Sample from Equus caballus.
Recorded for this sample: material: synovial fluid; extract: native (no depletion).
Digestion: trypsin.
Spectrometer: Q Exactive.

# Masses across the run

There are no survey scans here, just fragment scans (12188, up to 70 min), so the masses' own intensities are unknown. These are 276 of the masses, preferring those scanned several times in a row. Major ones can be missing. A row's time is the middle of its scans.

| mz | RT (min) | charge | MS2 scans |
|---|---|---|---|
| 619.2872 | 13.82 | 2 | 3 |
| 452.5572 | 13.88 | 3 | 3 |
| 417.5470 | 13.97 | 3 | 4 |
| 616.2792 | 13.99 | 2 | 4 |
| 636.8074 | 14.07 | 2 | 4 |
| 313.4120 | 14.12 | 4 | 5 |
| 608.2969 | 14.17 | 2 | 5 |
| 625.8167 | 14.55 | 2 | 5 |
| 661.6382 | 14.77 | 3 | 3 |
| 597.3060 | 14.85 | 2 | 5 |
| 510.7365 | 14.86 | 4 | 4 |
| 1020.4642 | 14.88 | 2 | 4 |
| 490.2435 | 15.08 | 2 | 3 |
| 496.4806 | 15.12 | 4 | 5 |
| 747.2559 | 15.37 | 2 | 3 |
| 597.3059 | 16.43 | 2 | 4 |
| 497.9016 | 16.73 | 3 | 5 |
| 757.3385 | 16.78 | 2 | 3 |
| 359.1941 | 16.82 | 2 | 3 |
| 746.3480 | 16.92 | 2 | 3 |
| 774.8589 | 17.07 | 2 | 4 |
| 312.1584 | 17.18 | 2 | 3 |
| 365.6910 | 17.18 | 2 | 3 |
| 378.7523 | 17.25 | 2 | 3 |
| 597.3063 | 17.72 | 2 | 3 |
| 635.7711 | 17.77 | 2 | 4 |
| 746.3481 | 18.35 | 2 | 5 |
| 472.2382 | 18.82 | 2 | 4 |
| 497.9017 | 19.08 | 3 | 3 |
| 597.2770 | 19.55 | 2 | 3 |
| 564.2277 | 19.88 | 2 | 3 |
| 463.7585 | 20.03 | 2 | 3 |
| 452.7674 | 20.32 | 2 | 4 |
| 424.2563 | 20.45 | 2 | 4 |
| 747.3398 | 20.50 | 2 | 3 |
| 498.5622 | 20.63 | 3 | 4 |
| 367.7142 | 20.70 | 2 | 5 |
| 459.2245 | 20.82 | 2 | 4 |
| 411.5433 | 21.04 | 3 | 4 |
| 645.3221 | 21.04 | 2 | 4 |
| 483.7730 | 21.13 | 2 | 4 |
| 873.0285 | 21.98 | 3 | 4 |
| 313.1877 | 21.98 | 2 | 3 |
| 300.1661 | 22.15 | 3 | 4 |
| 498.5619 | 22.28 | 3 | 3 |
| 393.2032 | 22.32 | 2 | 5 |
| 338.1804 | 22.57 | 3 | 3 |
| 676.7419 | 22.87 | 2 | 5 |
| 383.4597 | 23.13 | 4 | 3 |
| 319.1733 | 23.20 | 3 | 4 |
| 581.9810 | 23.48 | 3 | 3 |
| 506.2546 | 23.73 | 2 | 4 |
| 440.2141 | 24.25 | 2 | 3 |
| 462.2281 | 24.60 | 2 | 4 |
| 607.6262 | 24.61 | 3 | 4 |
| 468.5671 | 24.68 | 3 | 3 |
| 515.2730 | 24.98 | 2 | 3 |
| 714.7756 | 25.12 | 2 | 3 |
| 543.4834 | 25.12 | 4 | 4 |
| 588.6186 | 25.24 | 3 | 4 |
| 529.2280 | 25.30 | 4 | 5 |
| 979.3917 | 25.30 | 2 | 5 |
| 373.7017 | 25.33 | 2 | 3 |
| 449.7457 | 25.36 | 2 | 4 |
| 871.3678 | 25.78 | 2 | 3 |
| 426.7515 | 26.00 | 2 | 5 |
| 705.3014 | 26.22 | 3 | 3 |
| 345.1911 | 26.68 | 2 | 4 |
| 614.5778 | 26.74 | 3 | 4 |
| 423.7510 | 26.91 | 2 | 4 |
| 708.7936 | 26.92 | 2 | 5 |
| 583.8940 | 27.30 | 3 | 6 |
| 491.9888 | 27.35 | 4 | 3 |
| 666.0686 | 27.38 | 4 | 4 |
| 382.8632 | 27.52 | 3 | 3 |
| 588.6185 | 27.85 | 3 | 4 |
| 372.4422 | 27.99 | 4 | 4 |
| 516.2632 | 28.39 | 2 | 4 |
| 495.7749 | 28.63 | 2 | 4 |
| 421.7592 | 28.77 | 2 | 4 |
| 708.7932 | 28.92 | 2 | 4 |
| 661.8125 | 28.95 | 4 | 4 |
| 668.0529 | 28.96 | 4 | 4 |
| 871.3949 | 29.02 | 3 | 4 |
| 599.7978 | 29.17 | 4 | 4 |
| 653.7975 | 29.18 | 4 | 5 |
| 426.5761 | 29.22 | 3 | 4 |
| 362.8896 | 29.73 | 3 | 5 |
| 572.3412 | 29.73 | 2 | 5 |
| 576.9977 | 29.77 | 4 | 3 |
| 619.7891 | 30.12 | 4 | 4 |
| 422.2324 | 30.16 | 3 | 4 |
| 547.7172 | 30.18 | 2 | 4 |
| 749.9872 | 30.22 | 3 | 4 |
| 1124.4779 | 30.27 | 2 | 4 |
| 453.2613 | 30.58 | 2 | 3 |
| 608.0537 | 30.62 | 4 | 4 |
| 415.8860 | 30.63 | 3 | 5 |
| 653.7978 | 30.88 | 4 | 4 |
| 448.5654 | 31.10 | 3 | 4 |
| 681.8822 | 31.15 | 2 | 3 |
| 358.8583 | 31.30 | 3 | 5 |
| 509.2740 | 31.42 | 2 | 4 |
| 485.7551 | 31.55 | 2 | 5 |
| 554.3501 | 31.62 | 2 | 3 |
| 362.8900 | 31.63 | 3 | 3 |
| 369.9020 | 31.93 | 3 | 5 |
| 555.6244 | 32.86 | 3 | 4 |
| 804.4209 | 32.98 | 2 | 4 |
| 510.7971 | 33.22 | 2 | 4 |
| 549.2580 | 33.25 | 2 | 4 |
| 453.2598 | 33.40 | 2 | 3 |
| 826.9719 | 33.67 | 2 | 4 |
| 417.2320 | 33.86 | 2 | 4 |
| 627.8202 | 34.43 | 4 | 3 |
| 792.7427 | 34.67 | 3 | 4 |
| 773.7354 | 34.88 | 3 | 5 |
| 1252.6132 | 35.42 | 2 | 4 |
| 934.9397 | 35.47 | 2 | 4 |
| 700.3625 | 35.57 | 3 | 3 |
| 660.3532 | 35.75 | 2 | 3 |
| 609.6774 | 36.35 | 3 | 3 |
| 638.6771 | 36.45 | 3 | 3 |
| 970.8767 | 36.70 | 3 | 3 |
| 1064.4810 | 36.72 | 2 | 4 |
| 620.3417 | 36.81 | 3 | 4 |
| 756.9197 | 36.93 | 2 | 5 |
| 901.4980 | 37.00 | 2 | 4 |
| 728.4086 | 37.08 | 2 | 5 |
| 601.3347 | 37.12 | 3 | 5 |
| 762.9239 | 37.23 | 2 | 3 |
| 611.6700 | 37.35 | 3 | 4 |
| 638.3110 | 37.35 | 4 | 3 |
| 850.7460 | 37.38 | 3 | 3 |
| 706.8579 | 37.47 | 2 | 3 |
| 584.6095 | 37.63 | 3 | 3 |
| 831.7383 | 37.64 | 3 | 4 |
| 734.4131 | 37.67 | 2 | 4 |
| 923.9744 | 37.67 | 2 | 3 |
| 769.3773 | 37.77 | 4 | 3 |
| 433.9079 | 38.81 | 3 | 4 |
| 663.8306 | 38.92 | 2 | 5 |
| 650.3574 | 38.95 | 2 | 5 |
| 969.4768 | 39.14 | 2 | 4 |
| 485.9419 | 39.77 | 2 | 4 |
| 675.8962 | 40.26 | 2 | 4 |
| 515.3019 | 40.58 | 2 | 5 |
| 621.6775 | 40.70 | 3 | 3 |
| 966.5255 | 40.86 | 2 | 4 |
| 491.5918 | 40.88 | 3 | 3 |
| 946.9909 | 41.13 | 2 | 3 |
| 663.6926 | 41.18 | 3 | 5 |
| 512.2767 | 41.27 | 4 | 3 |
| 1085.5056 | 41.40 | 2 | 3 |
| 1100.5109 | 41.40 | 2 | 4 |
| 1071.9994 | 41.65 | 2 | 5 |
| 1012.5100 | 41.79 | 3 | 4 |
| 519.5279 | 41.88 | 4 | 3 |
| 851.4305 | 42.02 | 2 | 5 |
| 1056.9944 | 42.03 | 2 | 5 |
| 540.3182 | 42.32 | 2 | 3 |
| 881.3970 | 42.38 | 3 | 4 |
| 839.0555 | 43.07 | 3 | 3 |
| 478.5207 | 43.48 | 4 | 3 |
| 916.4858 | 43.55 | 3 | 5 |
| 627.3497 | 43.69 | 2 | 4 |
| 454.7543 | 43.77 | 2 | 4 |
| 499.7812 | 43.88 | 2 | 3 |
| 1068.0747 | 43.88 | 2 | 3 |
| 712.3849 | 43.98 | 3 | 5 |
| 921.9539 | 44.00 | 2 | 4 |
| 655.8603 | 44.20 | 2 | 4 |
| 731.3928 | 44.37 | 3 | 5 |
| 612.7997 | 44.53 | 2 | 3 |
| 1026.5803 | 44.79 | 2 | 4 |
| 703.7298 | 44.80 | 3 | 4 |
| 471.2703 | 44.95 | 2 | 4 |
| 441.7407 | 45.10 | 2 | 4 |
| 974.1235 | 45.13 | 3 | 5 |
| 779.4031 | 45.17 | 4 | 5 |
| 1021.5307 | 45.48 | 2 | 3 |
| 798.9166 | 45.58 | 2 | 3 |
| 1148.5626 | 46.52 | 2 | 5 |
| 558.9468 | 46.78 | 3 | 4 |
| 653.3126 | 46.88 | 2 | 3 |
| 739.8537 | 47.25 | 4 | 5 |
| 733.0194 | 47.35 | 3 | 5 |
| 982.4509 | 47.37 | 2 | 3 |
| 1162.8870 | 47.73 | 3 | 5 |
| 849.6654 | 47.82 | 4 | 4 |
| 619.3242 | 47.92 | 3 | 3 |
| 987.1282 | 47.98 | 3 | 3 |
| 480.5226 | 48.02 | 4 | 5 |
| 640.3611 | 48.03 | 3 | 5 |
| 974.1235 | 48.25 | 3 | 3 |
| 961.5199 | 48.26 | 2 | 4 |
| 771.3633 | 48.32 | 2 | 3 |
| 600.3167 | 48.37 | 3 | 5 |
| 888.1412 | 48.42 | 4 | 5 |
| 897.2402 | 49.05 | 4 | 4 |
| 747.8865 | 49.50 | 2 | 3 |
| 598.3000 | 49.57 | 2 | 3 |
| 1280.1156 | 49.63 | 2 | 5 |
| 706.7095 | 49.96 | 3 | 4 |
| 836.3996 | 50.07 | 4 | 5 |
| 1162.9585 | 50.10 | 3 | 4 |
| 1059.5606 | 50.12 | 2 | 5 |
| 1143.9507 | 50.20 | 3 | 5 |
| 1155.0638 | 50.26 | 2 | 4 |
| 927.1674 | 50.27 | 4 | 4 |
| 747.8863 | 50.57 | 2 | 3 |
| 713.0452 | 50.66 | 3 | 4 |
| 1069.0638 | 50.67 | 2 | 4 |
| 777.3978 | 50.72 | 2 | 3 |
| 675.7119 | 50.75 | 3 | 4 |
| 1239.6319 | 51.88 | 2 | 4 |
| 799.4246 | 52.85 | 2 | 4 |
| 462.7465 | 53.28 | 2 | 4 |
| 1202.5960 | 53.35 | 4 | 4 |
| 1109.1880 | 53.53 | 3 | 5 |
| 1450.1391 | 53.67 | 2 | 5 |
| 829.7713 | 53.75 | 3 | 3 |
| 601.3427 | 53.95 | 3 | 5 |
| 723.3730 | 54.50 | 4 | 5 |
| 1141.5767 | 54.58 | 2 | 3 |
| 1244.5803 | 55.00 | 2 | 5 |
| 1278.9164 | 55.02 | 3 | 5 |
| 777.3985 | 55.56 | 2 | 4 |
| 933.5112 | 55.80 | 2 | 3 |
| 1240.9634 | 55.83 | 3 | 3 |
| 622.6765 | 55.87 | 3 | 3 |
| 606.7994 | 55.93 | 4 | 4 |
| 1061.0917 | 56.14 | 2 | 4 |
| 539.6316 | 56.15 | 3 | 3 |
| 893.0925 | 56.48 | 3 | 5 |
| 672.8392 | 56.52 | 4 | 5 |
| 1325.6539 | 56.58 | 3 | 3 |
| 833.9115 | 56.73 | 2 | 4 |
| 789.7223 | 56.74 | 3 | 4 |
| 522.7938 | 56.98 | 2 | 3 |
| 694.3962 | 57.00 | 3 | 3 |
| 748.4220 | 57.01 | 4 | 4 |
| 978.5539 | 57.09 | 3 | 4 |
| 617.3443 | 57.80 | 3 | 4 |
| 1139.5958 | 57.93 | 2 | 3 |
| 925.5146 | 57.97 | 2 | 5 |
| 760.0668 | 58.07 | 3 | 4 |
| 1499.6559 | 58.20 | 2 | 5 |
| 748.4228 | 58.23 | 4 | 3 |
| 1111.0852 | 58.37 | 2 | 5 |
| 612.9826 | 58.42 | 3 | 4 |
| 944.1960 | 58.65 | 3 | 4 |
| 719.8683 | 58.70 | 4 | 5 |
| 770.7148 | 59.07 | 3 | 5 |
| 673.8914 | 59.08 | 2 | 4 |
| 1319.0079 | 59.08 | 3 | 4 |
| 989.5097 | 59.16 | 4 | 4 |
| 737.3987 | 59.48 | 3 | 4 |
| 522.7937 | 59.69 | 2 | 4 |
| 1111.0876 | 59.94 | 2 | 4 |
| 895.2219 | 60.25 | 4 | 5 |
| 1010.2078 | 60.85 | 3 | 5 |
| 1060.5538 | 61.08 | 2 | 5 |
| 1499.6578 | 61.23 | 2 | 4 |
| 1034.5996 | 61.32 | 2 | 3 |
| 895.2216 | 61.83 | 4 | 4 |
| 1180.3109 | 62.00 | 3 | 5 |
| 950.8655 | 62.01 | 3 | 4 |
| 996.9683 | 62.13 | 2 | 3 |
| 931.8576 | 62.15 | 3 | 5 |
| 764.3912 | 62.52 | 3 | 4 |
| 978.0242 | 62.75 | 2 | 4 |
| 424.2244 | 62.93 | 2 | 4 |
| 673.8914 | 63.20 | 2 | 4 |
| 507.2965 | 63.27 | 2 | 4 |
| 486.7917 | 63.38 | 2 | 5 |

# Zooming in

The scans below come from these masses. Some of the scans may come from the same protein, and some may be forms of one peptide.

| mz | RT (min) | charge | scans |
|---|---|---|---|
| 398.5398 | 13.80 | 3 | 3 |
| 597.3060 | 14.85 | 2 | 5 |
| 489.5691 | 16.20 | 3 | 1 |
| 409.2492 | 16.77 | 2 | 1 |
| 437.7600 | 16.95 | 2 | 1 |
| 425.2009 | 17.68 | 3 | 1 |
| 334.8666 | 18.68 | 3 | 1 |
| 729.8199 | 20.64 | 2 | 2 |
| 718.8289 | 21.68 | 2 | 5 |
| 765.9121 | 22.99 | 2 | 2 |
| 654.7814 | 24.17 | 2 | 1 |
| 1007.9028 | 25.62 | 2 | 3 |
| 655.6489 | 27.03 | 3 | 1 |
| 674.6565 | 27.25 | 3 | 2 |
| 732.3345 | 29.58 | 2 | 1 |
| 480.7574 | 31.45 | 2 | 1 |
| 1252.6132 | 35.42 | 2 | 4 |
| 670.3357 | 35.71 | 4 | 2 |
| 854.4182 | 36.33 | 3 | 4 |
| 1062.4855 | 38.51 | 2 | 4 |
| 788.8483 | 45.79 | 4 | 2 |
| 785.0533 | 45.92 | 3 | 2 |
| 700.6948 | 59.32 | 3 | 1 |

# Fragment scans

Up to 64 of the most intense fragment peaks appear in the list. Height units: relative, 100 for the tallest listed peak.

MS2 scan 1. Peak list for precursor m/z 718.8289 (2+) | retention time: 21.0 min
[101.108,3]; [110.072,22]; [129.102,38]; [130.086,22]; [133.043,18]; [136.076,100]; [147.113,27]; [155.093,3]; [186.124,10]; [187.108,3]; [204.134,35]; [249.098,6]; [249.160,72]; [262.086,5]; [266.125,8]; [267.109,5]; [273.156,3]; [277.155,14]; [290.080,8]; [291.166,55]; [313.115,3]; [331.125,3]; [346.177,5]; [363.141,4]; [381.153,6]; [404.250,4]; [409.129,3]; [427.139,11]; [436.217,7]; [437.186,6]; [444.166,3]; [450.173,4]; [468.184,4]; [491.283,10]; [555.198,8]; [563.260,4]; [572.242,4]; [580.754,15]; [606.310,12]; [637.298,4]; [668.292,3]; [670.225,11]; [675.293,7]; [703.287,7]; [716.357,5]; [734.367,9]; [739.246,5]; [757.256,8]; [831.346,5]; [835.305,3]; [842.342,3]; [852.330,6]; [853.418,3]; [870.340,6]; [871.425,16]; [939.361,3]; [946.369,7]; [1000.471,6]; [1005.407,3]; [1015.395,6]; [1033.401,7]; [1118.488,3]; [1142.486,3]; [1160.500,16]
What it could be: {"YIC[Carbamidomethyl]EHQDSISGK": 0.99}
Protein: Albumin (ALB, P35747)
Assignments: 101.108: K immonium; 110.072: H immonium; 129.102: y1-H2O; 130.086: y1-NH3; 133.043: C(cam) immonium; 136.076: Y immonium; 147.113: y1; 186.124: y2-H2O; 187.108: y2-NH3; 204.134: y2; 249.098: int. EH-H2O; 249.160: a2; 262.086: int. C[Carbamidomethyl]E-CO; 266.125: int. HQ; 267.109: int. EH; 273.156: y3-H2O; 277.155: b2; 290.080: int. C[Carbamidomethyl]E; 291.166: y3; 313.115: int. QDS-H2O; 331.125: int. QDS; 381.153: int. HQD; 404.250: y4; 409.129: int. C[Carbamidomethyl]EH-H2O; 427.139: int. C[Carbamidomethyl]EH; 436.217: y8++; 437.186: b3; 468.184: int. HQDS; 491.283: y5; 555.198: int. C[Carbamidomethyl]EHQ; 572.242: y10-NH3++; 580.754: y10++; 606.310: y6; 637.298: y11++; 675.293: a5; 703.287: b5; 716.357: y7-H2O; 734.367: y7; 831.346: b6; 853.418: y8-H2O; 871.425: y8; 946.369: b7; 1000.471: y9; 1005.407: a8; 1015.395: b8-H2O; 1033.401: b8; 1142.486: y10-H2O; 1160.500: y10

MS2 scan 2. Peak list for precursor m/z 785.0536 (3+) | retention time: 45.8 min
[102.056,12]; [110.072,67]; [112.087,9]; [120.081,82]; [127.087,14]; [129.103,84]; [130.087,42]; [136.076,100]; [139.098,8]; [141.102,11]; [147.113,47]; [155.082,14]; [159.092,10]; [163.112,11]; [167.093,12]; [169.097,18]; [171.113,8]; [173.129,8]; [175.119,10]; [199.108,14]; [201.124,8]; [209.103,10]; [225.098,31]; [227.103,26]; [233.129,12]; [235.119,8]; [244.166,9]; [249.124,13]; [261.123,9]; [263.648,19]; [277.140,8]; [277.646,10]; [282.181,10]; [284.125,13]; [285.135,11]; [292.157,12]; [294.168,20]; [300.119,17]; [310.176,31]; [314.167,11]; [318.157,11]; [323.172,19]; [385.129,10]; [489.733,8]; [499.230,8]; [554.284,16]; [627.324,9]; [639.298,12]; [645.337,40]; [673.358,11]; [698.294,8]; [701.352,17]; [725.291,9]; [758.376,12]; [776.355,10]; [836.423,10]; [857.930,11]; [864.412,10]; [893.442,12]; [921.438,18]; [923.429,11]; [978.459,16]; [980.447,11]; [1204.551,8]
What it could be: {"RHPYFYGPE[Carbamidomethyl]LLFHAEEYK": 0.30, "another sequence or form": 0.70}
Protein: Albumin (ALB, P35747), if the peptide is right
Assignments: 102.056: E immonium; 110.072: H immonium; 112.087: R-NH3 immonium; 120.081: F immonium; 127.087: int. GP-CO; 129.103: y1-H2O; 130.087: y1-NH3; 136.076: Y immonium; 147.113: y1; 155.082: int. GP; 209.103: int. HA; 233.129: int. PY-CO; 235.119: int. HP; 261.123: int. PY; 277.140: b2-NH3; 277.646: b4++; 284.125: int. PE[Carbamidomethyl]; 285.135: int. FH; 294.168: b2; 310.176: y2; 554.284: b4; 639.298: y5; 673.358: a5; 701.352: b5; 776.355: y6; 836.423: a6; 857.930: b13++; 864.412: b6; 893.442: b14++; 921.438: b7; 923.429: y7; 1204.551: b9

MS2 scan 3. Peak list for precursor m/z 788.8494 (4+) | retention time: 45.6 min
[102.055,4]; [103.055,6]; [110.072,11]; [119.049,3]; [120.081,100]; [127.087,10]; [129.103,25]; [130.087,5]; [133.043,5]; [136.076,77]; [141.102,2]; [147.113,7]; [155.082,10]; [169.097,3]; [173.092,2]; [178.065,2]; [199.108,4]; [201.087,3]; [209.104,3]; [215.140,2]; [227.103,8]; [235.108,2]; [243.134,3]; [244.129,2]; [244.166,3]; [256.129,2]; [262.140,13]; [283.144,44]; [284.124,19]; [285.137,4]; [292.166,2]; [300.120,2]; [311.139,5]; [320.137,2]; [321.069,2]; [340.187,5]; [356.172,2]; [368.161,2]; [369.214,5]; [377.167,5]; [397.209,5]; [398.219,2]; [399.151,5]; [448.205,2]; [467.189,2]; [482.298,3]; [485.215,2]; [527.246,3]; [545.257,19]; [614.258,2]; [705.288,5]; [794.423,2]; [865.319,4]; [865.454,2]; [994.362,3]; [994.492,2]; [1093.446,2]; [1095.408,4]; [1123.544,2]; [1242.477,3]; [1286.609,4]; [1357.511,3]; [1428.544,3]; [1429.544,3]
What it could be: {"FYGPELLFHAEEYKADFTEC[Carbamidomethyl]C[Carbamidomethyl]PADDK": 0.99}
Protein: Albumin (ALB, P35747)
Assignments: 102.055: E immonium; 110.072: H immonium; 120.081: F immonium; 127.087: int. GP-CO; 129.103: y1-H2O; 130.087: y1-NH3; 133.043: C(cam) immonium; 136.076: Y immonium; 141.102: int. PA-CO; 147.113: y1; 155.082: int. GP; 169.097: int. PA; 173.092: int. AE-CO; 199.108: int. PE-CO; 201.087: int. AE; 209.104: int. HA; 215.140: int. EL-CO; 227.103: int. PE; 243.134: int. EL; 244.129: y2-H2O; 262.140: y2; 283.144: a2; 284.124: int. GPE; 285.137: int. FH; 292.166: int. YK; 311.139: b2; 321.069: int. C[Carbamidomethyl]C[Carbamidomethyl]; 340.187: int. PEL; 356.172: int. FHA; 368.161: b3; 377.167: y3; 397.209: int. GPEL; 398.219: int. LFH; 399.151: int. PADD; 448.205: y4; 467.189: int. HAEE; 485.215: int. FHAE; 527.246: y5-H2O; 545.257: y5; 705.288: y6; 865.319: y7; 994.362: y8; 1093.446: y18++; 1095.408: y9; 1242.477: y10; 1357.511: y11; 1428.544: y12; 1429.544: y12 isotope

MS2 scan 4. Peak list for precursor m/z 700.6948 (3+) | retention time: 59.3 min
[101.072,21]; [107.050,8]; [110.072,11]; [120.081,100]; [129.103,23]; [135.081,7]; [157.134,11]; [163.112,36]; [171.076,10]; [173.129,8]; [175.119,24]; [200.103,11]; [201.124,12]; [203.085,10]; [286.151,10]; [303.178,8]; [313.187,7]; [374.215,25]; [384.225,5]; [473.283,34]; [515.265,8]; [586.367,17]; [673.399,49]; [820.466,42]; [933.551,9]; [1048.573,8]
What it could be: {"LAQAMMAFSTDLFSLVAQR": 0.99}
Protein: Serpin family F member 2 (SERPINF2, A0A9L0TER8)
Assignments: 101.072: Q immonium; 120.081: F immonium; 157.134: a2; 173.129: int. SL-CO; 175.119: y1; 200.103: int. AQ; 201.124: int. SL; 203.085: int. AM; 286.151: y2-NH3; 303.178: y2; 313.187: b3; 374.215: y3; 384.225: b4; 473.283: y4; 515.265: b5; 586.367: y5; 673.399: y6; 820.466: y7; 933.551: y8; 1048.573: y9

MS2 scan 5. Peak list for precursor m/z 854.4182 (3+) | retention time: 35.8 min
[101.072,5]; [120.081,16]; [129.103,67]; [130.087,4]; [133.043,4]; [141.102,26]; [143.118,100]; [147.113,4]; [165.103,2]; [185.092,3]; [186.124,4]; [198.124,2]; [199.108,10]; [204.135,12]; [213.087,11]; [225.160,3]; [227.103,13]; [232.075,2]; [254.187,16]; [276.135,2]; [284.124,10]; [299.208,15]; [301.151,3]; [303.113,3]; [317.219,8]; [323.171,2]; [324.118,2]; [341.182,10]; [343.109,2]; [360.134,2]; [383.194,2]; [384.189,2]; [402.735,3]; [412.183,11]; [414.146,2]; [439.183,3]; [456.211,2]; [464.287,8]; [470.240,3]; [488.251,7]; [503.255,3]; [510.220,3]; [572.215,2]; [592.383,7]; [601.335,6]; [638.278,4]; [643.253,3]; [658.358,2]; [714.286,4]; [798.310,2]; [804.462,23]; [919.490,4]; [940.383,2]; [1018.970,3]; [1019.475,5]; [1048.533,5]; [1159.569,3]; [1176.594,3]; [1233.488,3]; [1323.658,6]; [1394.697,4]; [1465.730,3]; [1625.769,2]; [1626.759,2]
What it could be: {"[Carbamidomethyl]-LKPEPDAQC[Carbamidomethyl]AAFQEDPDKFLGK": 0.65, "LK[Carbamidomethyl]PEPDAQC[Carbamidomethyl]AAFQEDPDKFLGK": 0.05, "another sequence or form": 0.30}
Localization is not certain.
Protein: Albumin (ALB, P35747), if the peptide is right
Assignments, assuming the first: 101.072: Q immonium; 120.081: F immonium; 129.103: y1-H2O; 130.087: y1-NH3; 133.043: C(cam) immonium; 141.102: b2-H2O++; 143.118: a1; 147.113: y1; 185.092: int. PD-CO; 186.124: y2-H2O; 199.108: int. PE-CO; 204.135: y2; 213.087: int. PD; 227.103: int. PE; 232.075: int. C[Carbamidomethyl]A; 276.135: int. FQ; 284.124: int. PDA; 299.208: b2; 303.113: int. C[Carbamidomethyl]AA; 317.219: y3; 341.182: int. PDK; 360.134: int. AQC[Carbamidomethyl]; 402.735: y7++; 412.183: int. PDAQ; 439.183: int. PEPD; 456.211: int. DPDK; 464.287: y4; 488.251: int. PDKF; 510.220: int. PEPDA; 572.215: int. PDAQC[Carbamidomethyl]; 592.383: y5; 601.335: int. PDKFL; 638.278: int. PEPDAQ; 643.253: int. PDAQC[Carbamidomethyl]A; 658.358: int. PDKFLG; 804.462: y7; 919.490: y8; 1018.970: y18++; 1019.475: y18++ isotope; 1048.533: y9; 1159.569: y10-NH3; 1176.594: y10; 1323.658: y11; 1394.697: y12; 1465.730: y13; 1625.769: y14; 1626.759: y14 isotope

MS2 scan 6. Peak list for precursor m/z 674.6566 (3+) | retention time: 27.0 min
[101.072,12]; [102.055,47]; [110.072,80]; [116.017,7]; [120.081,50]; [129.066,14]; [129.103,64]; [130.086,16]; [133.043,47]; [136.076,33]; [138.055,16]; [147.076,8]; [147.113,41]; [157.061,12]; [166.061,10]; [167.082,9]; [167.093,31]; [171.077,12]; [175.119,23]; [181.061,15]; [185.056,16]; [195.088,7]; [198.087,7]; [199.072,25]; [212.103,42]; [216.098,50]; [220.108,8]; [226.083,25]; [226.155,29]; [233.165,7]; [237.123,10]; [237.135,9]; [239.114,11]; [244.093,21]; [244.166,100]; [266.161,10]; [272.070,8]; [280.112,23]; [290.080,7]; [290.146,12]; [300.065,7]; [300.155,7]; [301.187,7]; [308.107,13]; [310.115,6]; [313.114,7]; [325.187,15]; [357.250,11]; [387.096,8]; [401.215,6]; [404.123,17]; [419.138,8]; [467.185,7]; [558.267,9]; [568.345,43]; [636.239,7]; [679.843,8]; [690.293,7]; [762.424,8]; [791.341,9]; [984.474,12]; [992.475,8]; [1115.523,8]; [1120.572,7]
What it could be: {"NEC[Carbamidomethyl]FLTHKDDH[Carbamidomethyl]PNLPK": 0.70, "another sequence or form": 0.30}
Protein: Albumin (ALB, P35747), if the peptide is right
Assignments: 102.055: E immonium; 110.072: H immonium; 120.081: F immonium; 129.103: y1-H2O; 130.086: y1-NH3; 133.043: C(cam) immonium; 147.113: y1; 212.103: int. PN; 216.098: a2; 226.083: b2-H2O; 226.155: y2-H2O; 239.114: int. TH; 244.093: b2; 244.166: y2; 266.161: int. HK; 272.070: int. EC[Carbamidomethyl]-H2O; 280.112: int. C[Carbamidomethyl]F-CO; 290.080: int. EC[Carbamidomethyl]; 308.107: int. C[Carbamidomethyl]F; 310.115: int. DH[Carbamidomethyl]; 325.187: int. PNL; 357.250: y3; 387.096: b3-NH3; 404.123: b3; 568.345: y5; 679.843: y11++; 762.424: y6; 992.475: y8; 1120.572: y9

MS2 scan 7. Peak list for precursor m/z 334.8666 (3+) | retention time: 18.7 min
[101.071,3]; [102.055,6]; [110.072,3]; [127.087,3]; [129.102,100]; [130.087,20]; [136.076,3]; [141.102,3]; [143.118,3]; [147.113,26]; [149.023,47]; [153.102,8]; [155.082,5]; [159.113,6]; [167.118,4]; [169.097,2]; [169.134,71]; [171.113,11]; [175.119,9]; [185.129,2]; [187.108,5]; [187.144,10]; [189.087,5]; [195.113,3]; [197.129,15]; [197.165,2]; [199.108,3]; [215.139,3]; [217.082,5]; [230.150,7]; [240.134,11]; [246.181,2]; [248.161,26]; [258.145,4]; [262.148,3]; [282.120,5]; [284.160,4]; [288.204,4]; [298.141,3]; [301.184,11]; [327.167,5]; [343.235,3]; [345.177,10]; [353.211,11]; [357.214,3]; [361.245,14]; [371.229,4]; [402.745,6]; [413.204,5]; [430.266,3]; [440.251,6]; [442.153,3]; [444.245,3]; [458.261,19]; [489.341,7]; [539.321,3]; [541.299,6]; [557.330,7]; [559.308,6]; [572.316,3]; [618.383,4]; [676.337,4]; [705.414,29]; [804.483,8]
What it could be: {"TPVSEKITK": 0.99}
Protein: Albumin (ALB, P35747)
Assignments: 102.055: E immonium; 129.102: y1-H2O; 130.087: y1-NH3; 147.113: y1; 171.113: a2; 199.108: b2; 230.150: y2-H2O; 248.161: y2; 284.160: int. PVS; 301.184: y5-NH3++; 327.167: int. SEK-H2O; 343.235: y3-H2O; 345.177: int. SEK; 353.211: y6++; 361.245: y3; 371.229: int. EKI; 402.745: y7++; 413.204: int. PVSE; 444.245: int. VSEK; 458.261: int. SEKI; 489.341: y4; 541.299: int. PVSEK; 618.383: y5; 705.414: y6; 804.483: y7

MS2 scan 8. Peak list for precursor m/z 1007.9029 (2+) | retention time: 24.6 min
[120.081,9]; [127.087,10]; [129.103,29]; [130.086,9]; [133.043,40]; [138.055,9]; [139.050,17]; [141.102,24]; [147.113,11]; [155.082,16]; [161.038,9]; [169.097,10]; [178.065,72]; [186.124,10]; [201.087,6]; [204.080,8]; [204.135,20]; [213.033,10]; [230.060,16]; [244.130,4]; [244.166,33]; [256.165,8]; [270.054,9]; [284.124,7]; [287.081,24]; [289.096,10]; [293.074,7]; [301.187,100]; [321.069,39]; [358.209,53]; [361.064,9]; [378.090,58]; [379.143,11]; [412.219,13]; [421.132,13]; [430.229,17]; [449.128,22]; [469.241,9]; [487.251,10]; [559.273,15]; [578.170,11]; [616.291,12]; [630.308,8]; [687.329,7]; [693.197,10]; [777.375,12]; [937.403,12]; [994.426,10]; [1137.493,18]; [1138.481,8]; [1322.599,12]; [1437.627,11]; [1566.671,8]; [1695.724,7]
What it could be: {"C[Carbamidomethyl]C[Carbamidomethyl]GAEDK[Carbamidomethyl]EAC[Carbamidomethyl]FAEEGPK": 0.85, "another sequence or form": 0.15}
Protein: a variant or close relative of Albumin (ALB, P35747)
Assignments: 120.081: F immonium; 127.087: int. GP-CO; 129.103: y1-H2O; 130.086: y1-NH3; 133.043: a1; 147.113: y1; 155.082: int. GP; 201.087: int. AE; 244.166: y2; 284.124: int. EGP; 289.096: int. C[Carbamidomethyl]GA; 293.074: a2; 301.187: y3; 321.069: b2; 378.090: b3; 379.143: int. AC[Carbamidomethyl]F; 412.219: y4-H2O; 421.132: a4; 430.229: y4; 449.128: b4; 559.273: y5; 578.170: b5; 630.308: y6; 693.197: b6; 777.375: y7; 937.403: y8; 1137.493: y10; 1322.599: y11; 1437.627: y12; 1566.671: y13

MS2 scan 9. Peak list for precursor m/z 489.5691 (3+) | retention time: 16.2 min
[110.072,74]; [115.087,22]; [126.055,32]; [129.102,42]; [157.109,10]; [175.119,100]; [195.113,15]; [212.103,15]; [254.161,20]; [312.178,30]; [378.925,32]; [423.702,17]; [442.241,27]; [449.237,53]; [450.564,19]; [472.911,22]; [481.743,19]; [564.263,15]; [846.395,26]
What it could be: {"PPPNSQGPQDHHR": 0.99}
Protein: Histidine-rich glycoprotein (hrg, A0A915VF08)
Assignments: 110.072: H immonium; 157.109: y1-H2O; 175.119: y1; 195.113: b2; 212.103: int. PN; 312.178: y2; 423.702: y7++; 449.237: y3; 564.263: y4; 846.395: y7

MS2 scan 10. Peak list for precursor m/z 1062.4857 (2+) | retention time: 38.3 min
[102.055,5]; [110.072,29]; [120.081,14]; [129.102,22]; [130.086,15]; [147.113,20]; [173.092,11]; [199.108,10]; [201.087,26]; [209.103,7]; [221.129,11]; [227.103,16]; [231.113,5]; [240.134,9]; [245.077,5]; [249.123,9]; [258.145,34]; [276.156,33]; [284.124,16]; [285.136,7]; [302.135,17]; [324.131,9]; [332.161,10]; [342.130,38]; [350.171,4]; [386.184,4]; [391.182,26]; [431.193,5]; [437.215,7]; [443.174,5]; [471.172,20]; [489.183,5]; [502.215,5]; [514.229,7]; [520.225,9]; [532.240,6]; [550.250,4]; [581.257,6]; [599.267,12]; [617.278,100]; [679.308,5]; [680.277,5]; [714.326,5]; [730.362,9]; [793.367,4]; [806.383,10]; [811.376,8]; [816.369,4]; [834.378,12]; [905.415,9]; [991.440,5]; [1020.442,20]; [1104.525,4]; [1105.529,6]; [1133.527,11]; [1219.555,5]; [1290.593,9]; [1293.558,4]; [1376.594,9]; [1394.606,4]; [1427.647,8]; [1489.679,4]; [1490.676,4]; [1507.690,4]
What it could be: {"AETFTFHADIC[Carbamidomethyl]TLPEDEK": 0.99}
Protein: Albumin (ALB, P35747)
Assignments: 102.055: E immonium; 110.072: H immonium; 120.081: F immonium; 129.102: y1-H2O; 130.086: y1-NH3; 147.113: y1; 173.092: a2; 199.108: int. PE-CO; 201.087: b2; 209.103: int. HA; 221.129: int. TF-CO; 227.103: int. PE; 231.113: int. TF-H2O; 245.077: int. ED; 249.123: int. TF; 258.145: y2-H2O; 276.156: y2; 284.124: b3-H2O; 285.136: int. FH; 302.135: b3; 324.131: int. HAD; 332.161: int. TFT-H2O; 342.130: int. PED; 350.171: int. TFT; 386.184: int. TFH; 391.182: y3; 431.193: b4-H2O; 437.215: int. HADI; 471.172: int. PEDE; 502.215: y4-H2O; 520.225: y4; 532.240: b5-H2O; 550.250: b5; 599.267: y5-H2O; 617.278: y5; 679.308: b6-H2O; 714.326: y12++; 730.362: y6; 806.383: a7; 816.369: b7-H2O; 834.378: b7; 905.415: b8; 991.440: y8; 1020.442: b9; 1104.525: y9; 1105.529: a10; 1133.527: b10; 1219.555: y10; 1290.593: y11; 1293.558: b11; 1376.594: b12-H2O; 1394.606: b12; 1427.647: y12; 1489.679: b13-H2O; 1490.676: b13-H2O isotope; 1507.690: b13

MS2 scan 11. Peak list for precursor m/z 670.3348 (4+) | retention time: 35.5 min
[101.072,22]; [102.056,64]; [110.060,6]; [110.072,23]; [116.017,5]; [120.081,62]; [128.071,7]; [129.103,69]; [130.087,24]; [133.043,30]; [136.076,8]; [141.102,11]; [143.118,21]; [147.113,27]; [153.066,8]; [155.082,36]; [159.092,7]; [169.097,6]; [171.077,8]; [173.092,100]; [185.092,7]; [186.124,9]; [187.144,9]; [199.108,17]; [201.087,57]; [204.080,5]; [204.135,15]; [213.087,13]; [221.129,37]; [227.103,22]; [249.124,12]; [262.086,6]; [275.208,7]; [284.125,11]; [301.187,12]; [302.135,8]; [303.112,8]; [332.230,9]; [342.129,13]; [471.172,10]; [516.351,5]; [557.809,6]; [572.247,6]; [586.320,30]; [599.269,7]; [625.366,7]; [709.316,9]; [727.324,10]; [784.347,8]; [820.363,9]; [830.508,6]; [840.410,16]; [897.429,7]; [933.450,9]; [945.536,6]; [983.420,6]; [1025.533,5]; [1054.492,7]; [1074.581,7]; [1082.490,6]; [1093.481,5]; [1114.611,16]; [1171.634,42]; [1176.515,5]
What it could be: {"AETFTFHADIC[Carbamidomethyl]TLPEDEK[Carbamidomethyl]QIKK": 0.20, "AETFTFHADIC[Carbamidomethyl]TLPEDE[Carbamidomethyl]KQIKK": 0.15, "another sequence or form": 0.65}
Localization is not certain.
Protein: Albumin (ALB, P35747), if the peptide is right
Assignments, assuming the first: 101.072: Q immonium; 102.056: E immonium; 110.072: H immonium; 120.081: F immonium; 129.103: y1-H2O; 130.087: y1-NH3; 133.043: C(cam) immonium; 147.113: y1; 173.092: a2; 201.087: b2; 275.208: y2; 284.125: b3-H2O; 302.135: b3; 342.129: int. PED; 471.172: int. PEDE; 516.351: y4; 586.320: y9++; 784.347: int. PEDEK[Carbamidomethyl]Q; 830.508: y6; 945.536: y7; 1074.581: y8; 1171.634: y9

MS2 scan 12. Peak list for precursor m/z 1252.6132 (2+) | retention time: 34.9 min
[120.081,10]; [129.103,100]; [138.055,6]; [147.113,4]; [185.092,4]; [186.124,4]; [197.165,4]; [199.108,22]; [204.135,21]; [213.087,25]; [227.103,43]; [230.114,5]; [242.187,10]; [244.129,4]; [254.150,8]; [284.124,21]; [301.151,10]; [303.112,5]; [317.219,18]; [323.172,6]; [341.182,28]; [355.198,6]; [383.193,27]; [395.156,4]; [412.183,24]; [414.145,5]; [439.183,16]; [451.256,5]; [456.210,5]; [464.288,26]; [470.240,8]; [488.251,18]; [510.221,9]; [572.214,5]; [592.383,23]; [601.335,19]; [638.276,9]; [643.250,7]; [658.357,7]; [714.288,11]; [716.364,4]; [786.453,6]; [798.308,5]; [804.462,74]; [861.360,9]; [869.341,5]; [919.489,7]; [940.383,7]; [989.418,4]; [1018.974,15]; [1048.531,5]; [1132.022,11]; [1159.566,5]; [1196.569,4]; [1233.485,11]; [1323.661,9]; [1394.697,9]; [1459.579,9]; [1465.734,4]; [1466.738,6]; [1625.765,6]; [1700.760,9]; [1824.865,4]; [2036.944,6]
What it could be: {"LKPEPDAQC[Carbamidomethyl]AAFQEDPDKFLGK": 0.99}
Protein: Albumin (ALB, P35747)
Assignments: 120.081: F immonium; 129.103: y1-H2O; 147.113: y1; 186.124: y2-H2O; 204.135: y2; 242.187: b2; 284.124: int. PDA; 303.112: int. C[Carbamidomethyl]AA; 317.219: y3; 341.182: int. PDK; 355.198: int. KPE; 412.183: int. PDAQ; 439.183: int. PEPD; 451.256: b4-NH3; 456.210: int. DPDK; 464.288: y4; 488.251: int. PDKF; 510.221: int. PEPDA; 572.214: int. PDAQC[Carbamidomethyl]; 592.383: y5; 601.335: int. PDKFL; 638.276: int. PEPDAQ; 643.250: int. PDAQC[Carbamidomethyl]A; 658.357: int. PDKFLG; 786.453: y7-H2O; 804.462: y7; 919.489: y8; 1018.974: y18++; 1048.531: y9; 1132.022: y20++; 1159.566: y10-NH3; 1323.661: y11; 1394.697: y12; 1465.734: y13; 1466.738: y13 isotope; 1625.765: y14; 1700.760: b15; 1824.865: y16; 2036.944: y18

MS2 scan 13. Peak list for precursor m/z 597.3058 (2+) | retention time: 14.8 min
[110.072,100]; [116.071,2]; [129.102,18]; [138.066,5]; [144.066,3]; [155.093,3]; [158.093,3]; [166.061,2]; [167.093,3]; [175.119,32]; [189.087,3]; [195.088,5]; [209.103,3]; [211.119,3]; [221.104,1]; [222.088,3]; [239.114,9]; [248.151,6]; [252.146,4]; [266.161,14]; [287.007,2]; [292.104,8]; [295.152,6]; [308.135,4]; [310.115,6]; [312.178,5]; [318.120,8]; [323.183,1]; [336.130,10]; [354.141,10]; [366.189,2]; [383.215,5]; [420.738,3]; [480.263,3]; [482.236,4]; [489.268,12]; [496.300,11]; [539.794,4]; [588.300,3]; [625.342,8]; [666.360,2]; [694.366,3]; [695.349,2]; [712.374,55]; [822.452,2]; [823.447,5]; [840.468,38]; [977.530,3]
What it could be: {"DTHKSEIAHR": 0.99}
Protein: Albumin (ALB, P35747)
Assignments: 110.072: H immonium; 158.093: y1-NH3; 175.119: y1; 189.087: a2; 209.103: int. AH; 211.119: int. TH-CO; 221.104: int. TH-H2O; 239.114: int. TH; 266.161: int. HK; 295.152: y2-NH3; 312.178: y2; 336.130: b3-H2O; 354.141: b3; 366.189: y3-NH3; 383.215: y3; 420.738: y7++; 480.263: y8-H2O++; 482.236: b4; 489.268: y8++; 496.300: y4; 539.794: y9++; 588.300: precursor-H2O++; 625.342: y5; 694.366: y6-H2O; 695.349: y6-NH3; 712.374: y6; 822.452: y7-H2O; 823.447: y7-NH3; 840.468: y7; 977.530: y8

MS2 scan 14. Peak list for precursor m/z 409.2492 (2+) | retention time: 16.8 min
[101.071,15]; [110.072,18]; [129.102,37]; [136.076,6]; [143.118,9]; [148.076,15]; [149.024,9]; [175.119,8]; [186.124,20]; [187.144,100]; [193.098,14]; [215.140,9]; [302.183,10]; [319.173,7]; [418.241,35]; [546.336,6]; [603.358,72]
What it could be: {"TLGKVGSR": 0.99}
Protein: Albumin (ALB, P35747)
Assignments: 175.119: y1; 186.124: int. GK; 187.144: a2; 215.140: b2; 302.183: y6++; 319.173: y3; 418.241: y4; 546.336: y5; 603.358: y6

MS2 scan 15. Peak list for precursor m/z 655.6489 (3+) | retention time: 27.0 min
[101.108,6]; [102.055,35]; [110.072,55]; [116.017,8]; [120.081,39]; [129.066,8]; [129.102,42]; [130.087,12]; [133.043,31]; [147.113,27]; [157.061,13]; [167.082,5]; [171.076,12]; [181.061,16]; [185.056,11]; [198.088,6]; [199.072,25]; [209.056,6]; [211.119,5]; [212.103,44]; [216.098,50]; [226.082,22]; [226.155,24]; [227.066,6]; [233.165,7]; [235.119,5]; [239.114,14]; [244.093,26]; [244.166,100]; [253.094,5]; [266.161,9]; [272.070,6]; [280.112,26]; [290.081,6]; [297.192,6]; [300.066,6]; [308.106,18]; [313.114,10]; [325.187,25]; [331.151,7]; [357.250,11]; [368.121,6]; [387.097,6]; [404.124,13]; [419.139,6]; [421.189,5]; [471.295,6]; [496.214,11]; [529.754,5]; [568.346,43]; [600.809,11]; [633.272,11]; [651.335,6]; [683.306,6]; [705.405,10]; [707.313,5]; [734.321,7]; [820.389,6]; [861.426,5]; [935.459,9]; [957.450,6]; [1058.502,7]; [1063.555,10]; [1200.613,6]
What it could be: {"NEC[Carbamidomethyl]FLTHKDDHPNLPK": 0.99}
Protein: Albumin (ALB, P35747)
Assignments: 101.108: K immonium; 102.055: E immonium; 110.072: H immonium; 120.081: F immonium; 129.102: y1-H2O; 130.087: y1-NH3; 133.043: C(cam) immonium; 147.113: y1; 211.119: int. TH-CO; 212.103: int. PN; 216.098: a2; 226.082: b2-H2O; 226.155: y2-H2O; 227.066: b2-NH3; 235.119: int. HP; 239.114: int. TH; 244.093: b2; 244.166: y2; 253.094: int. DH; 266.161: int. HK; 272.070: int. EC[Carbamidomethyl]-H2O; 280.112: int. C[Carbamidomethyl]F-CO; 290.081: int. EC[Carbamidomethyl]; 308.106: int. C[Carbamidomethyl]F; 325.187: int. PNL; 357.250: y3; 368.121: int. DDH; 387.097: b3-NH3; 404.124: b3; 421.189: int. C[Carbamidomethyl]FL; 471.295: y4; 496.214: int. HKDD; 568.346: y5; 600.809: y10++; 651.335: y11++; 705.405: y6; 861.426: y14++; 935.459: y8; 1063.555: y9; 1200.613: y10

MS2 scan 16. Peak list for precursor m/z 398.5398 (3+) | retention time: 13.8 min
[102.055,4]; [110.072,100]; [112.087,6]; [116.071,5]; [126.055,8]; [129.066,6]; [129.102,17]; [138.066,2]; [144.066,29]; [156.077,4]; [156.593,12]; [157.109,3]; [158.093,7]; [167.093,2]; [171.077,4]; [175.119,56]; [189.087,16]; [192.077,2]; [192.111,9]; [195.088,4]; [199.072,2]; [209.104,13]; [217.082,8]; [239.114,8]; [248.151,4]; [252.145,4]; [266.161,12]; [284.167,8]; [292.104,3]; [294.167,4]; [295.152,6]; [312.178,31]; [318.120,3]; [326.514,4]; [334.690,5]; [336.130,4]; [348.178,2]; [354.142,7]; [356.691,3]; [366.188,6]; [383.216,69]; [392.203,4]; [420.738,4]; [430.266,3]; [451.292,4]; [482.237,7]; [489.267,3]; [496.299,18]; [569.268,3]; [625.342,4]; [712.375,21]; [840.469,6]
The same neutral mass as scan 13, in a different charge state. Shared peaks include scan 13's y2, y3, y4, y5, y6, y7, y7++ and y8++.
What it could be: {"DTHKSEIAHR": 0.99}
Protein: Albumin (ALB, P35747)
Assignments: 102.055: E immonium; 110.072: H immonium; 112.087: R-NH3 immonium; 156.593: y2++; 157.109: y1-H2O; 158.093: y1-NH3; 175.119: y1; 189.087: a2; 192.111: y3++; 199.072: b2-H2O; 209.104: int. AH; 217.082: b2; 239.114: int. TH; 266.161: int. HK; 294.167: y2-H2O; 295.152: y2-NH3; 312.178: y2; 326.514: y8+++; 336.130: b3-H2O; 348.178: y6-NH3++; 354.142: b3; 356.691: y6++; 366.188: y3-NH3; 383.216: y3; 420.738: y7++; 482.237: b4; 489.267: y8++; 496.299: y4; 569.268: b5; 625.342: y5; 712.375: y6; 840.469: y7

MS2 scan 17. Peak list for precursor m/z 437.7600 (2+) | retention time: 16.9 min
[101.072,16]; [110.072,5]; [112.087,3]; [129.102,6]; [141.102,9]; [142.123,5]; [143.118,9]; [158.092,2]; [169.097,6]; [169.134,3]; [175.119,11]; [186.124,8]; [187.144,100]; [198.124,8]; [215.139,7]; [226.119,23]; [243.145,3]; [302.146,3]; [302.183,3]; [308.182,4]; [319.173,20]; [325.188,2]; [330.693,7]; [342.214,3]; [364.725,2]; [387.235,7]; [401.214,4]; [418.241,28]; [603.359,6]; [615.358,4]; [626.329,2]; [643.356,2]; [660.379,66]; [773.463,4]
Compared with scan 14, this peptide measures about 57.02 Da heavier. The peaks in common include that scan's b2, y1, y3 and y4. Moved by the same mass, divided by the ion's charge: that scan's y5 to 603.359, y6 to 660.379, y6++ to 330.693.
What it could be: {"TLGK[Carbamidomethyl]VGSR": 0.90}
Protein: Albumin (ALB, P35747)
Assignments: 112.087: R-NH3 immonium; 158.092: y1-NH3; 175.119: y1; 187.144: a2; 215.139: b2; 243.145: int. GK[Carbamidomethyl]; 302.146: y3-NH3; 302.183: y5++; 319.173: y3; 330.693: y6++; 342.214: int. GK[Carbamidomethyl]V; 387.235: y7++; 401.214: y4-NH3; 418.241: y4; 603.359: y5; 643.356: y6-NH3; 660.379: y6; 773.463: y7

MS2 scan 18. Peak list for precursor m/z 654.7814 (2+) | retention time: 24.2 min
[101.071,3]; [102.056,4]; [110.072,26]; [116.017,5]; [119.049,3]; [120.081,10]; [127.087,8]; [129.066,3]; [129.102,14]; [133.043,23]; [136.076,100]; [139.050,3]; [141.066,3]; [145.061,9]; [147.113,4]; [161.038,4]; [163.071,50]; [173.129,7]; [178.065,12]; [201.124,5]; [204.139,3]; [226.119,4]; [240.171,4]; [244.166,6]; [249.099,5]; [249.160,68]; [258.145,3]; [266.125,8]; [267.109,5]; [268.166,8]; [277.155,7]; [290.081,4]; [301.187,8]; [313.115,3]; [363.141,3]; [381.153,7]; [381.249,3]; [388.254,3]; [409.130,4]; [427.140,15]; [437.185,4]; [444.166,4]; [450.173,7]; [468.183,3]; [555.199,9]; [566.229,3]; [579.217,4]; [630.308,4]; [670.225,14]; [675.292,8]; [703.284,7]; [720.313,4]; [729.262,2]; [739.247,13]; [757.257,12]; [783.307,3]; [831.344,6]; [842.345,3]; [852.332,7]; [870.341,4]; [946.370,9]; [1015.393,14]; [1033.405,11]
Compared with scan 1, this peptide measures about 128.10 Da lighter. The peaks in common include that scan's b2, b3, b5, b6, b7 and b8. Shifted by that mass: scan 1's y3 to 163.071 (y2 here).
What it could be: {"YIC[Carbamidomethyl]EHQDSISG": 0.99}
Protein: Albumin (ALB, P35747)
Assignments: 101.071: Q immonium; 102.056: E immonium; 110.072: H immonium; 133.043: C(cam) immonium; 136.076: Y immonium; 145.061: y2-H2O; 163.071: y2; 173.129: int. SI-CO; 201.124: int. SI; 249.099: int. EH-H2O; 249.160: a2; 258.145: y3-H2O; 266.125: int. HQ; 267.109: int. EH; 277.155: b2; 290.081: int. C[Carbamidomethyl]E; 381.153: int. HQD; 409.130: int. C[Carbamidomethyl]EH-H2O; 427.140: int. C[Carbamidomethyl]EH; 437.185: b3; 468.183: int. HQDS; 555.199: int. C[Carbamidomethyl]EHQ; 566.229: b4; 675.292: a5; 703.284: b5; 831.344: b6; 946.370: b7; 1015.393: b8-H2O; 1033.405: b8

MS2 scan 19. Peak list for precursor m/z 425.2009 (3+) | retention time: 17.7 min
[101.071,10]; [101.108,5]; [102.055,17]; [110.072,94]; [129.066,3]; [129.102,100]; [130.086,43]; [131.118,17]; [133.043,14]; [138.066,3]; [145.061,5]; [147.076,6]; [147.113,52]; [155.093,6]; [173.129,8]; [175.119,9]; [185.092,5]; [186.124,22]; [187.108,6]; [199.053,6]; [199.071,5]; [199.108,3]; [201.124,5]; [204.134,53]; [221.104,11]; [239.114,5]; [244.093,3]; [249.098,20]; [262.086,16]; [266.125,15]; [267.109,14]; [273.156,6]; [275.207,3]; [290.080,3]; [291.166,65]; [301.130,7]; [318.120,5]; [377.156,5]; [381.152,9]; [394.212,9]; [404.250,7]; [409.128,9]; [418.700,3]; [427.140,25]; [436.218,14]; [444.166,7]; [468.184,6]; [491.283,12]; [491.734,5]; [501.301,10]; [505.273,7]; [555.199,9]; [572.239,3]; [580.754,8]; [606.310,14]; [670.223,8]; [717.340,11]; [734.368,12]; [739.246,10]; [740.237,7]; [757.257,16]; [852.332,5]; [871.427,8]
Against scan 1, the neutral mass is about 163.06 Da lighter. The peaks in common include that scan's y3, y4, y5, y6, y7, y8, y8++ and y10++.
What it could be: {"IC[Carbamidomethyl]EHQDSISGK": 0.99}
Protein: Albumin (ALB, P35747)
Assignments: 101.071: Q immonium; 101.108: K immonium; 102.055: E immonium; 110.072: H immonium; 129.102: y1-H2O; 130.086: y1-NH3; 133.043: C(cam) immonium; 145.061: int. SG; 147.113: y1; 173.129: int. SI-CO; 186.124: y2-H2O; 187.108: y2-NH3; 201.124: int. SI; 204.134: y2; 239.114: int. EH-CO; 244.093: int. QD; 249.098: int. EH-H2O; 262.086: int. C[Carbamidomethyl]E-CO; 266.125: int. HQ; 267.109: int. EH; 273.156: y3-H2O; 290.080: int. C[Carbamidomethyl]E; 291.166: y3; 381.152: int. HQD; 404.250: y4; 409.128: int. C[Carbamidomethyl]EH-H2O; 427.140: int. C[Carbamidomethyl]EH; 436.218: y8++; 468.184: int. HQDS; 491.283: y5; 491.734: y9-H2O++; 555.199: int. C[Carbamidomethyl]EHQ; 572.239: y10-NH3++; 580.754: y10++; 606.310: y6; 717.340: y7-NH3; 734.368: y7; 852.332: b7-H2O; 871.427: y8

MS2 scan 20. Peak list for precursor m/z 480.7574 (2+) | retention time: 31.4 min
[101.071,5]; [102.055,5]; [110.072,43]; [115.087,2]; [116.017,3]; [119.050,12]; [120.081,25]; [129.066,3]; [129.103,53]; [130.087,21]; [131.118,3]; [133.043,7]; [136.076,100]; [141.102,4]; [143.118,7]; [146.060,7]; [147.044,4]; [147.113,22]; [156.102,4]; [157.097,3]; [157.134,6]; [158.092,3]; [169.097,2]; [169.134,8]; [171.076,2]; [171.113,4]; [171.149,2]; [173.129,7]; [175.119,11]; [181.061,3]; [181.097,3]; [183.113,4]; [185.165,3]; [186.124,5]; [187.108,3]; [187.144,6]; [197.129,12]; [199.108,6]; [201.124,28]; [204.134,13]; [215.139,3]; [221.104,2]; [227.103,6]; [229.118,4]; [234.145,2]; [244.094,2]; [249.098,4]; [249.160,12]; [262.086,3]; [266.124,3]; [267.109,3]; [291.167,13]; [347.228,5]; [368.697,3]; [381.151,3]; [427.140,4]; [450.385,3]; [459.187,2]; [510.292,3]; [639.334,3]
What it could be: no confident match

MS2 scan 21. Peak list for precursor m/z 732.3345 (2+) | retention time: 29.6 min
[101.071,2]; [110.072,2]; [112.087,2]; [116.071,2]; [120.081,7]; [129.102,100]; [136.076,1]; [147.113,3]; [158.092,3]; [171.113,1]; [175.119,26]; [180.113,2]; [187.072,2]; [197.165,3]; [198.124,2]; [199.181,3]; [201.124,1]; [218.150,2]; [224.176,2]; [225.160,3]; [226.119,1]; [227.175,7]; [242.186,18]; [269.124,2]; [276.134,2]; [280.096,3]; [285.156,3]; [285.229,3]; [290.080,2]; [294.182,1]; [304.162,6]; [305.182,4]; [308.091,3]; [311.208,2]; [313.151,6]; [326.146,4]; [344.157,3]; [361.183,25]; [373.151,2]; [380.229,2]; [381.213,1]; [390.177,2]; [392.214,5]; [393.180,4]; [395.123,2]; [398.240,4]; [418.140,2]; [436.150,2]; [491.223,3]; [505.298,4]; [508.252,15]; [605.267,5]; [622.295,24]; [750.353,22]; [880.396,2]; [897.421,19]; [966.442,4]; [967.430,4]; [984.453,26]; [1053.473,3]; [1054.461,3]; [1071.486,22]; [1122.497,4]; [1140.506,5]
What it could be: {"LKC[Trioxidation]SSFQNFGER": 0.90}
Protein: Albumin (ALB, P35747)
Assignments: 101.071: Q immonium; 112.087: R-NH3 immonium; 120.081: F immonium; 158.092: y1-NH3; 175.119: y1; 187.072: int. GE; 224.176: b2-H2O; 225.160: b2-NH3; 242.186: b2; 276.134: int. FQ; 280.096: int. KC[Trioxidation]; 304.162: y2; 344.157: y3-NH3; 361.183: y3; 390.177: int. FQN; 393.180: b3; 491.223: y4-NH3; 508.252: y4; 605.267: y5-NH3; 622.295: y5; 750.353: y6; 880.396: y7-NH3; 897.421: y7; 966.442: y8-H2O; 967.430: y8-NH3; 984.453: y8; 1053.473: y9-H2O; 1054.461: y9-NH3; 1071.486: y9

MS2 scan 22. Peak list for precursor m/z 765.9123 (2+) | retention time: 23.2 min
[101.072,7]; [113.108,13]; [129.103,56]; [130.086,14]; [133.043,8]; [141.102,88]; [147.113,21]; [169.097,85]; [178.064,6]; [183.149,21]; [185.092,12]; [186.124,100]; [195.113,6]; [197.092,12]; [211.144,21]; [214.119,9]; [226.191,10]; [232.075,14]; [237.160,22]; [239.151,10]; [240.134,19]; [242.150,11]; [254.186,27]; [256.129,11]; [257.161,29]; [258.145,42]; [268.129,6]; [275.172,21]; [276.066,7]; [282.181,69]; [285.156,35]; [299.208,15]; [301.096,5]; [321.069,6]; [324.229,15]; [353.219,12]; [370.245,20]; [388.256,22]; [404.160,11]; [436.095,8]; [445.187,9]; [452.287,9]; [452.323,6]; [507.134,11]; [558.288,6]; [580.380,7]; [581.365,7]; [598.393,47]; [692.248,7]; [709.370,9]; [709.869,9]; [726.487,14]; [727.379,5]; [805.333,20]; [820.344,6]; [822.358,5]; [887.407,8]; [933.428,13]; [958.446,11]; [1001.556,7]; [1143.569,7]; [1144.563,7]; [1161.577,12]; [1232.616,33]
What it could be: {"LK[Carbamidomethyl]AC[Carbamidomethyl]C[Carbamidomethyl]DKPLLQK": 0.50, "[Carbamidomethyl]-LKAC[Carbamidomethyl]C[Carbamidomethyl]DKPLLQK": 0.20, "another sequence or form": 0.30}
Localization is not certain.
Protein: Albumin (ALB, P35747), if the peptide is right
Assignments, assuming the first: 101.072: Q immonium; 129.103: y1-H2O; 130.086: y1-NH3; 133.043: C(cam) immonium; 147.113: y1; 257.161: y2-H2O; 258.145: y2-NH3; 275.172: y2; 282.181: b2-NH3; 299.208: b2; 324.229: int. PLL; 353.219: b3-NH3; 370.245: b3; 388.256: y3; 404.160: int. C[Carbamidomethyl]DK; 436.095: int. C[Carbamidomethyl]C[Carbamidomethyl]D; 452.287: int. PLLQ; 452.323: int. KPLL; 507.134: int. AC[Carbamidomethyl]C[Carbamidomethyl]D; 581.365: y5-NH3; 598.393: y5; 709.370: y11++; 709.869: y11++ isotope; 726.487: y6; 805.333: b6; 933.428: b7; 1143.569: b9; 1144.563: b9 isotope; 1161.577: y9; 1232.616: y10

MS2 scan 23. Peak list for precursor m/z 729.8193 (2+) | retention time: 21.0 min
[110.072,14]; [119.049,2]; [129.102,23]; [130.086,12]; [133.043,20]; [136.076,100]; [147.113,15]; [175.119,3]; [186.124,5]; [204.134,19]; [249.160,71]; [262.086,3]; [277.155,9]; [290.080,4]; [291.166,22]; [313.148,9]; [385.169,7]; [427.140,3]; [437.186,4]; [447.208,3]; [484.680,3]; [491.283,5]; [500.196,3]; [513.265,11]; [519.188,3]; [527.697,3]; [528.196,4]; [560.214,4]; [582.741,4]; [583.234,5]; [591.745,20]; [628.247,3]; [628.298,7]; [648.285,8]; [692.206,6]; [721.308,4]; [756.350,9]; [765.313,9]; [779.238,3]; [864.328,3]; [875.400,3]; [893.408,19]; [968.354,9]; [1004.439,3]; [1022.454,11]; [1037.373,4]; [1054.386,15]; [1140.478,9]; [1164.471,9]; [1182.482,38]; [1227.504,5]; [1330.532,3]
Against scan 1, this peptide measures about 21.98 Da heavier. The peaks in common include scan 1's b2, b3, y1, y2, y3 and y5. Moved by the same mass, divided by the ion's charge: scan 1's b7 to 968.354, y7 to 756.350, y8 to 893.408, y8++ to 447.208, y9 to 1022.454.
What it could be: {"YIC[Carbamidomethyl]EHQDSISGK + a sodium ion in place of a proton (+21.982 Da) (site open)": 0.90}
Protein: Albumin (ALB, P35747)
Assignments: 110.072: H immonium; 129.102: y1-H2O; 130.086: y1-NH3; 133.043: C(cam) immonium; 136.076: Y immonium; 147.113: y1; 186.124: y2-H2O; 204.134: y2; 249.160: a2; 262.086: int. C[Carbamidomethyl]E-CO; 277.155: b2; 290.080: int. C[Carbamidomethyl]E; 291.166: y3; 427.140: int. C[Carbamidomethyl]EH; 437.186: b3; 447.208: y8++; 484.680: b7++; 491.283: y5; 519.188: b8-H2O++; 528.196: b8++; 582.741: y10-H2O++; 583.234: y10-NH3++; 591.745: y10++; 648.285: y11++; 721.308: precursor-NH3++; 756.350: y7; 875.400: y8-H2O; 893.408: y8; 968.354: b7; 1004.439: y9-H2O; 1022.454: y9; 1037.373: b8-H2O; 1164.471: y10-H2O; 1182.482: y10

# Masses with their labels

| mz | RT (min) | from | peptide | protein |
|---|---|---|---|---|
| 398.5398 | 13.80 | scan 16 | DTHKSEIAHR | ALB |
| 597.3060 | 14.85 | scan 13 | DTHKSEIAHR | ALB |
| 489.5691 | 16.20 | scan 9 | PPPNSQGPQDHHR | hrg |
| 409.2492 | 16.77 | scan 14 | TLGKVGSR | ALB |
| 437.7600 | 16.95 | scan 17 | TLGK[Carbamidomethyl]VGSR | ALB |
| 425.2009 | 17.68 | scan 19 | IC[Carbamidomethyl]EHQDSISGK | ALB |
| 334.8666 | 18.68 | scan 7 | TPVSEKITK | ALB |
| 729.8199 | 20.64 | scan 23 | YIC[Carbamidomethyl]EHQDSISGK with a sodium ion in place of a proton (+21.982 Da); the site is not settled | ALB |
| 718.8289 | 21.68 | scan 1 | YIC[Carbamidomethyl]EHQDSISGK | ALB |
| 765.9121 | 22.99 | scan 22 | LK[Carbamidomethyl]AC[Carbamidomethyl]C[Carbamidomethyl]DKPLLQK (uncertain) | ALB, if the peptide is right |
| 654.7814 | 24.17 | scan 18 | YIC[Carbamidomethyl]EHQDSISG | ALB |
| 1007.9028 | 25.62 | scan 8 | C[Carbamidomethyl]C[Carbamidomethyl]GAEDK[Carbamidomethyl]EAC[Carbamidomethyl]FAEEGPK | a variant or close relative of ALB |
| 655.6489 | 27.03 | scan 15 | NEC[Carbamidomethyl]FLTHKDDHPNLPK | ALB |
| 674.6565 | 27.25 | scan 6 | NEC[Carbamidomethyl]FLTHKDDH[Carbamidomethyl]PNLPK (uncertain) | ALB, if the peptide is right |
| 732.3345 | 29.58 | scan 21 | LKC[Trioxidation]SSFQNFGER | ALB |
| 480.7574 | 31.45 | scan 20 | unknown | - |
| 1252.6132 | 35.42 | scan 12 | LKPEPDAQC[Carbamidomethyl]AAFQEDPDKFLGK | ALB |
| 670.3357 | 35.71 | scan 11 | AETFTFHADIC[Carbamidomethyl]TLPEDEK[Carbamidomethyl]QIKK (only a guess) | ALB, if the peptide is right |
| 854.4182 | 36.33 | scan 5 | [Carbamidomethyl]-LKPEPDAQC[Carbamidomethyl]AAFQEDPDKFLGK (uncertain) | ALB, if the peptide is right |
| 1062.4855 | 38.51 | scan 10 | AETFTFHADIC[Carbamidomethyl]TLPEDEK | ALB |
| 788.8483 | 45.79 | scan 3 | FYGPELLFHAEEYKADFTEC[Carbamidomethyl]C[Carbamidomethyl]PADDK | ALB |
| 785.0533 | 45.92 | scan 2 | RHPYFYGPE[Carbamidomethyl]LLFHAEEYK (only a guess) | ALB, if the peptide is right |
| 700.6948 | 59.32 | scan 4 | LAQAMMAFSTDLFSLVAQR | SERPINF2 |

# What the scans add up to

- Scans 1, 3, 7, 8, 10, 12, 13, 14, 15, 16, 17, 18, 19, 21 and 23: 12 peptides of Albumin (ALB, P35747) or of its close relatives. Scans 2, 5, 6, 11 and 22 may belong here too.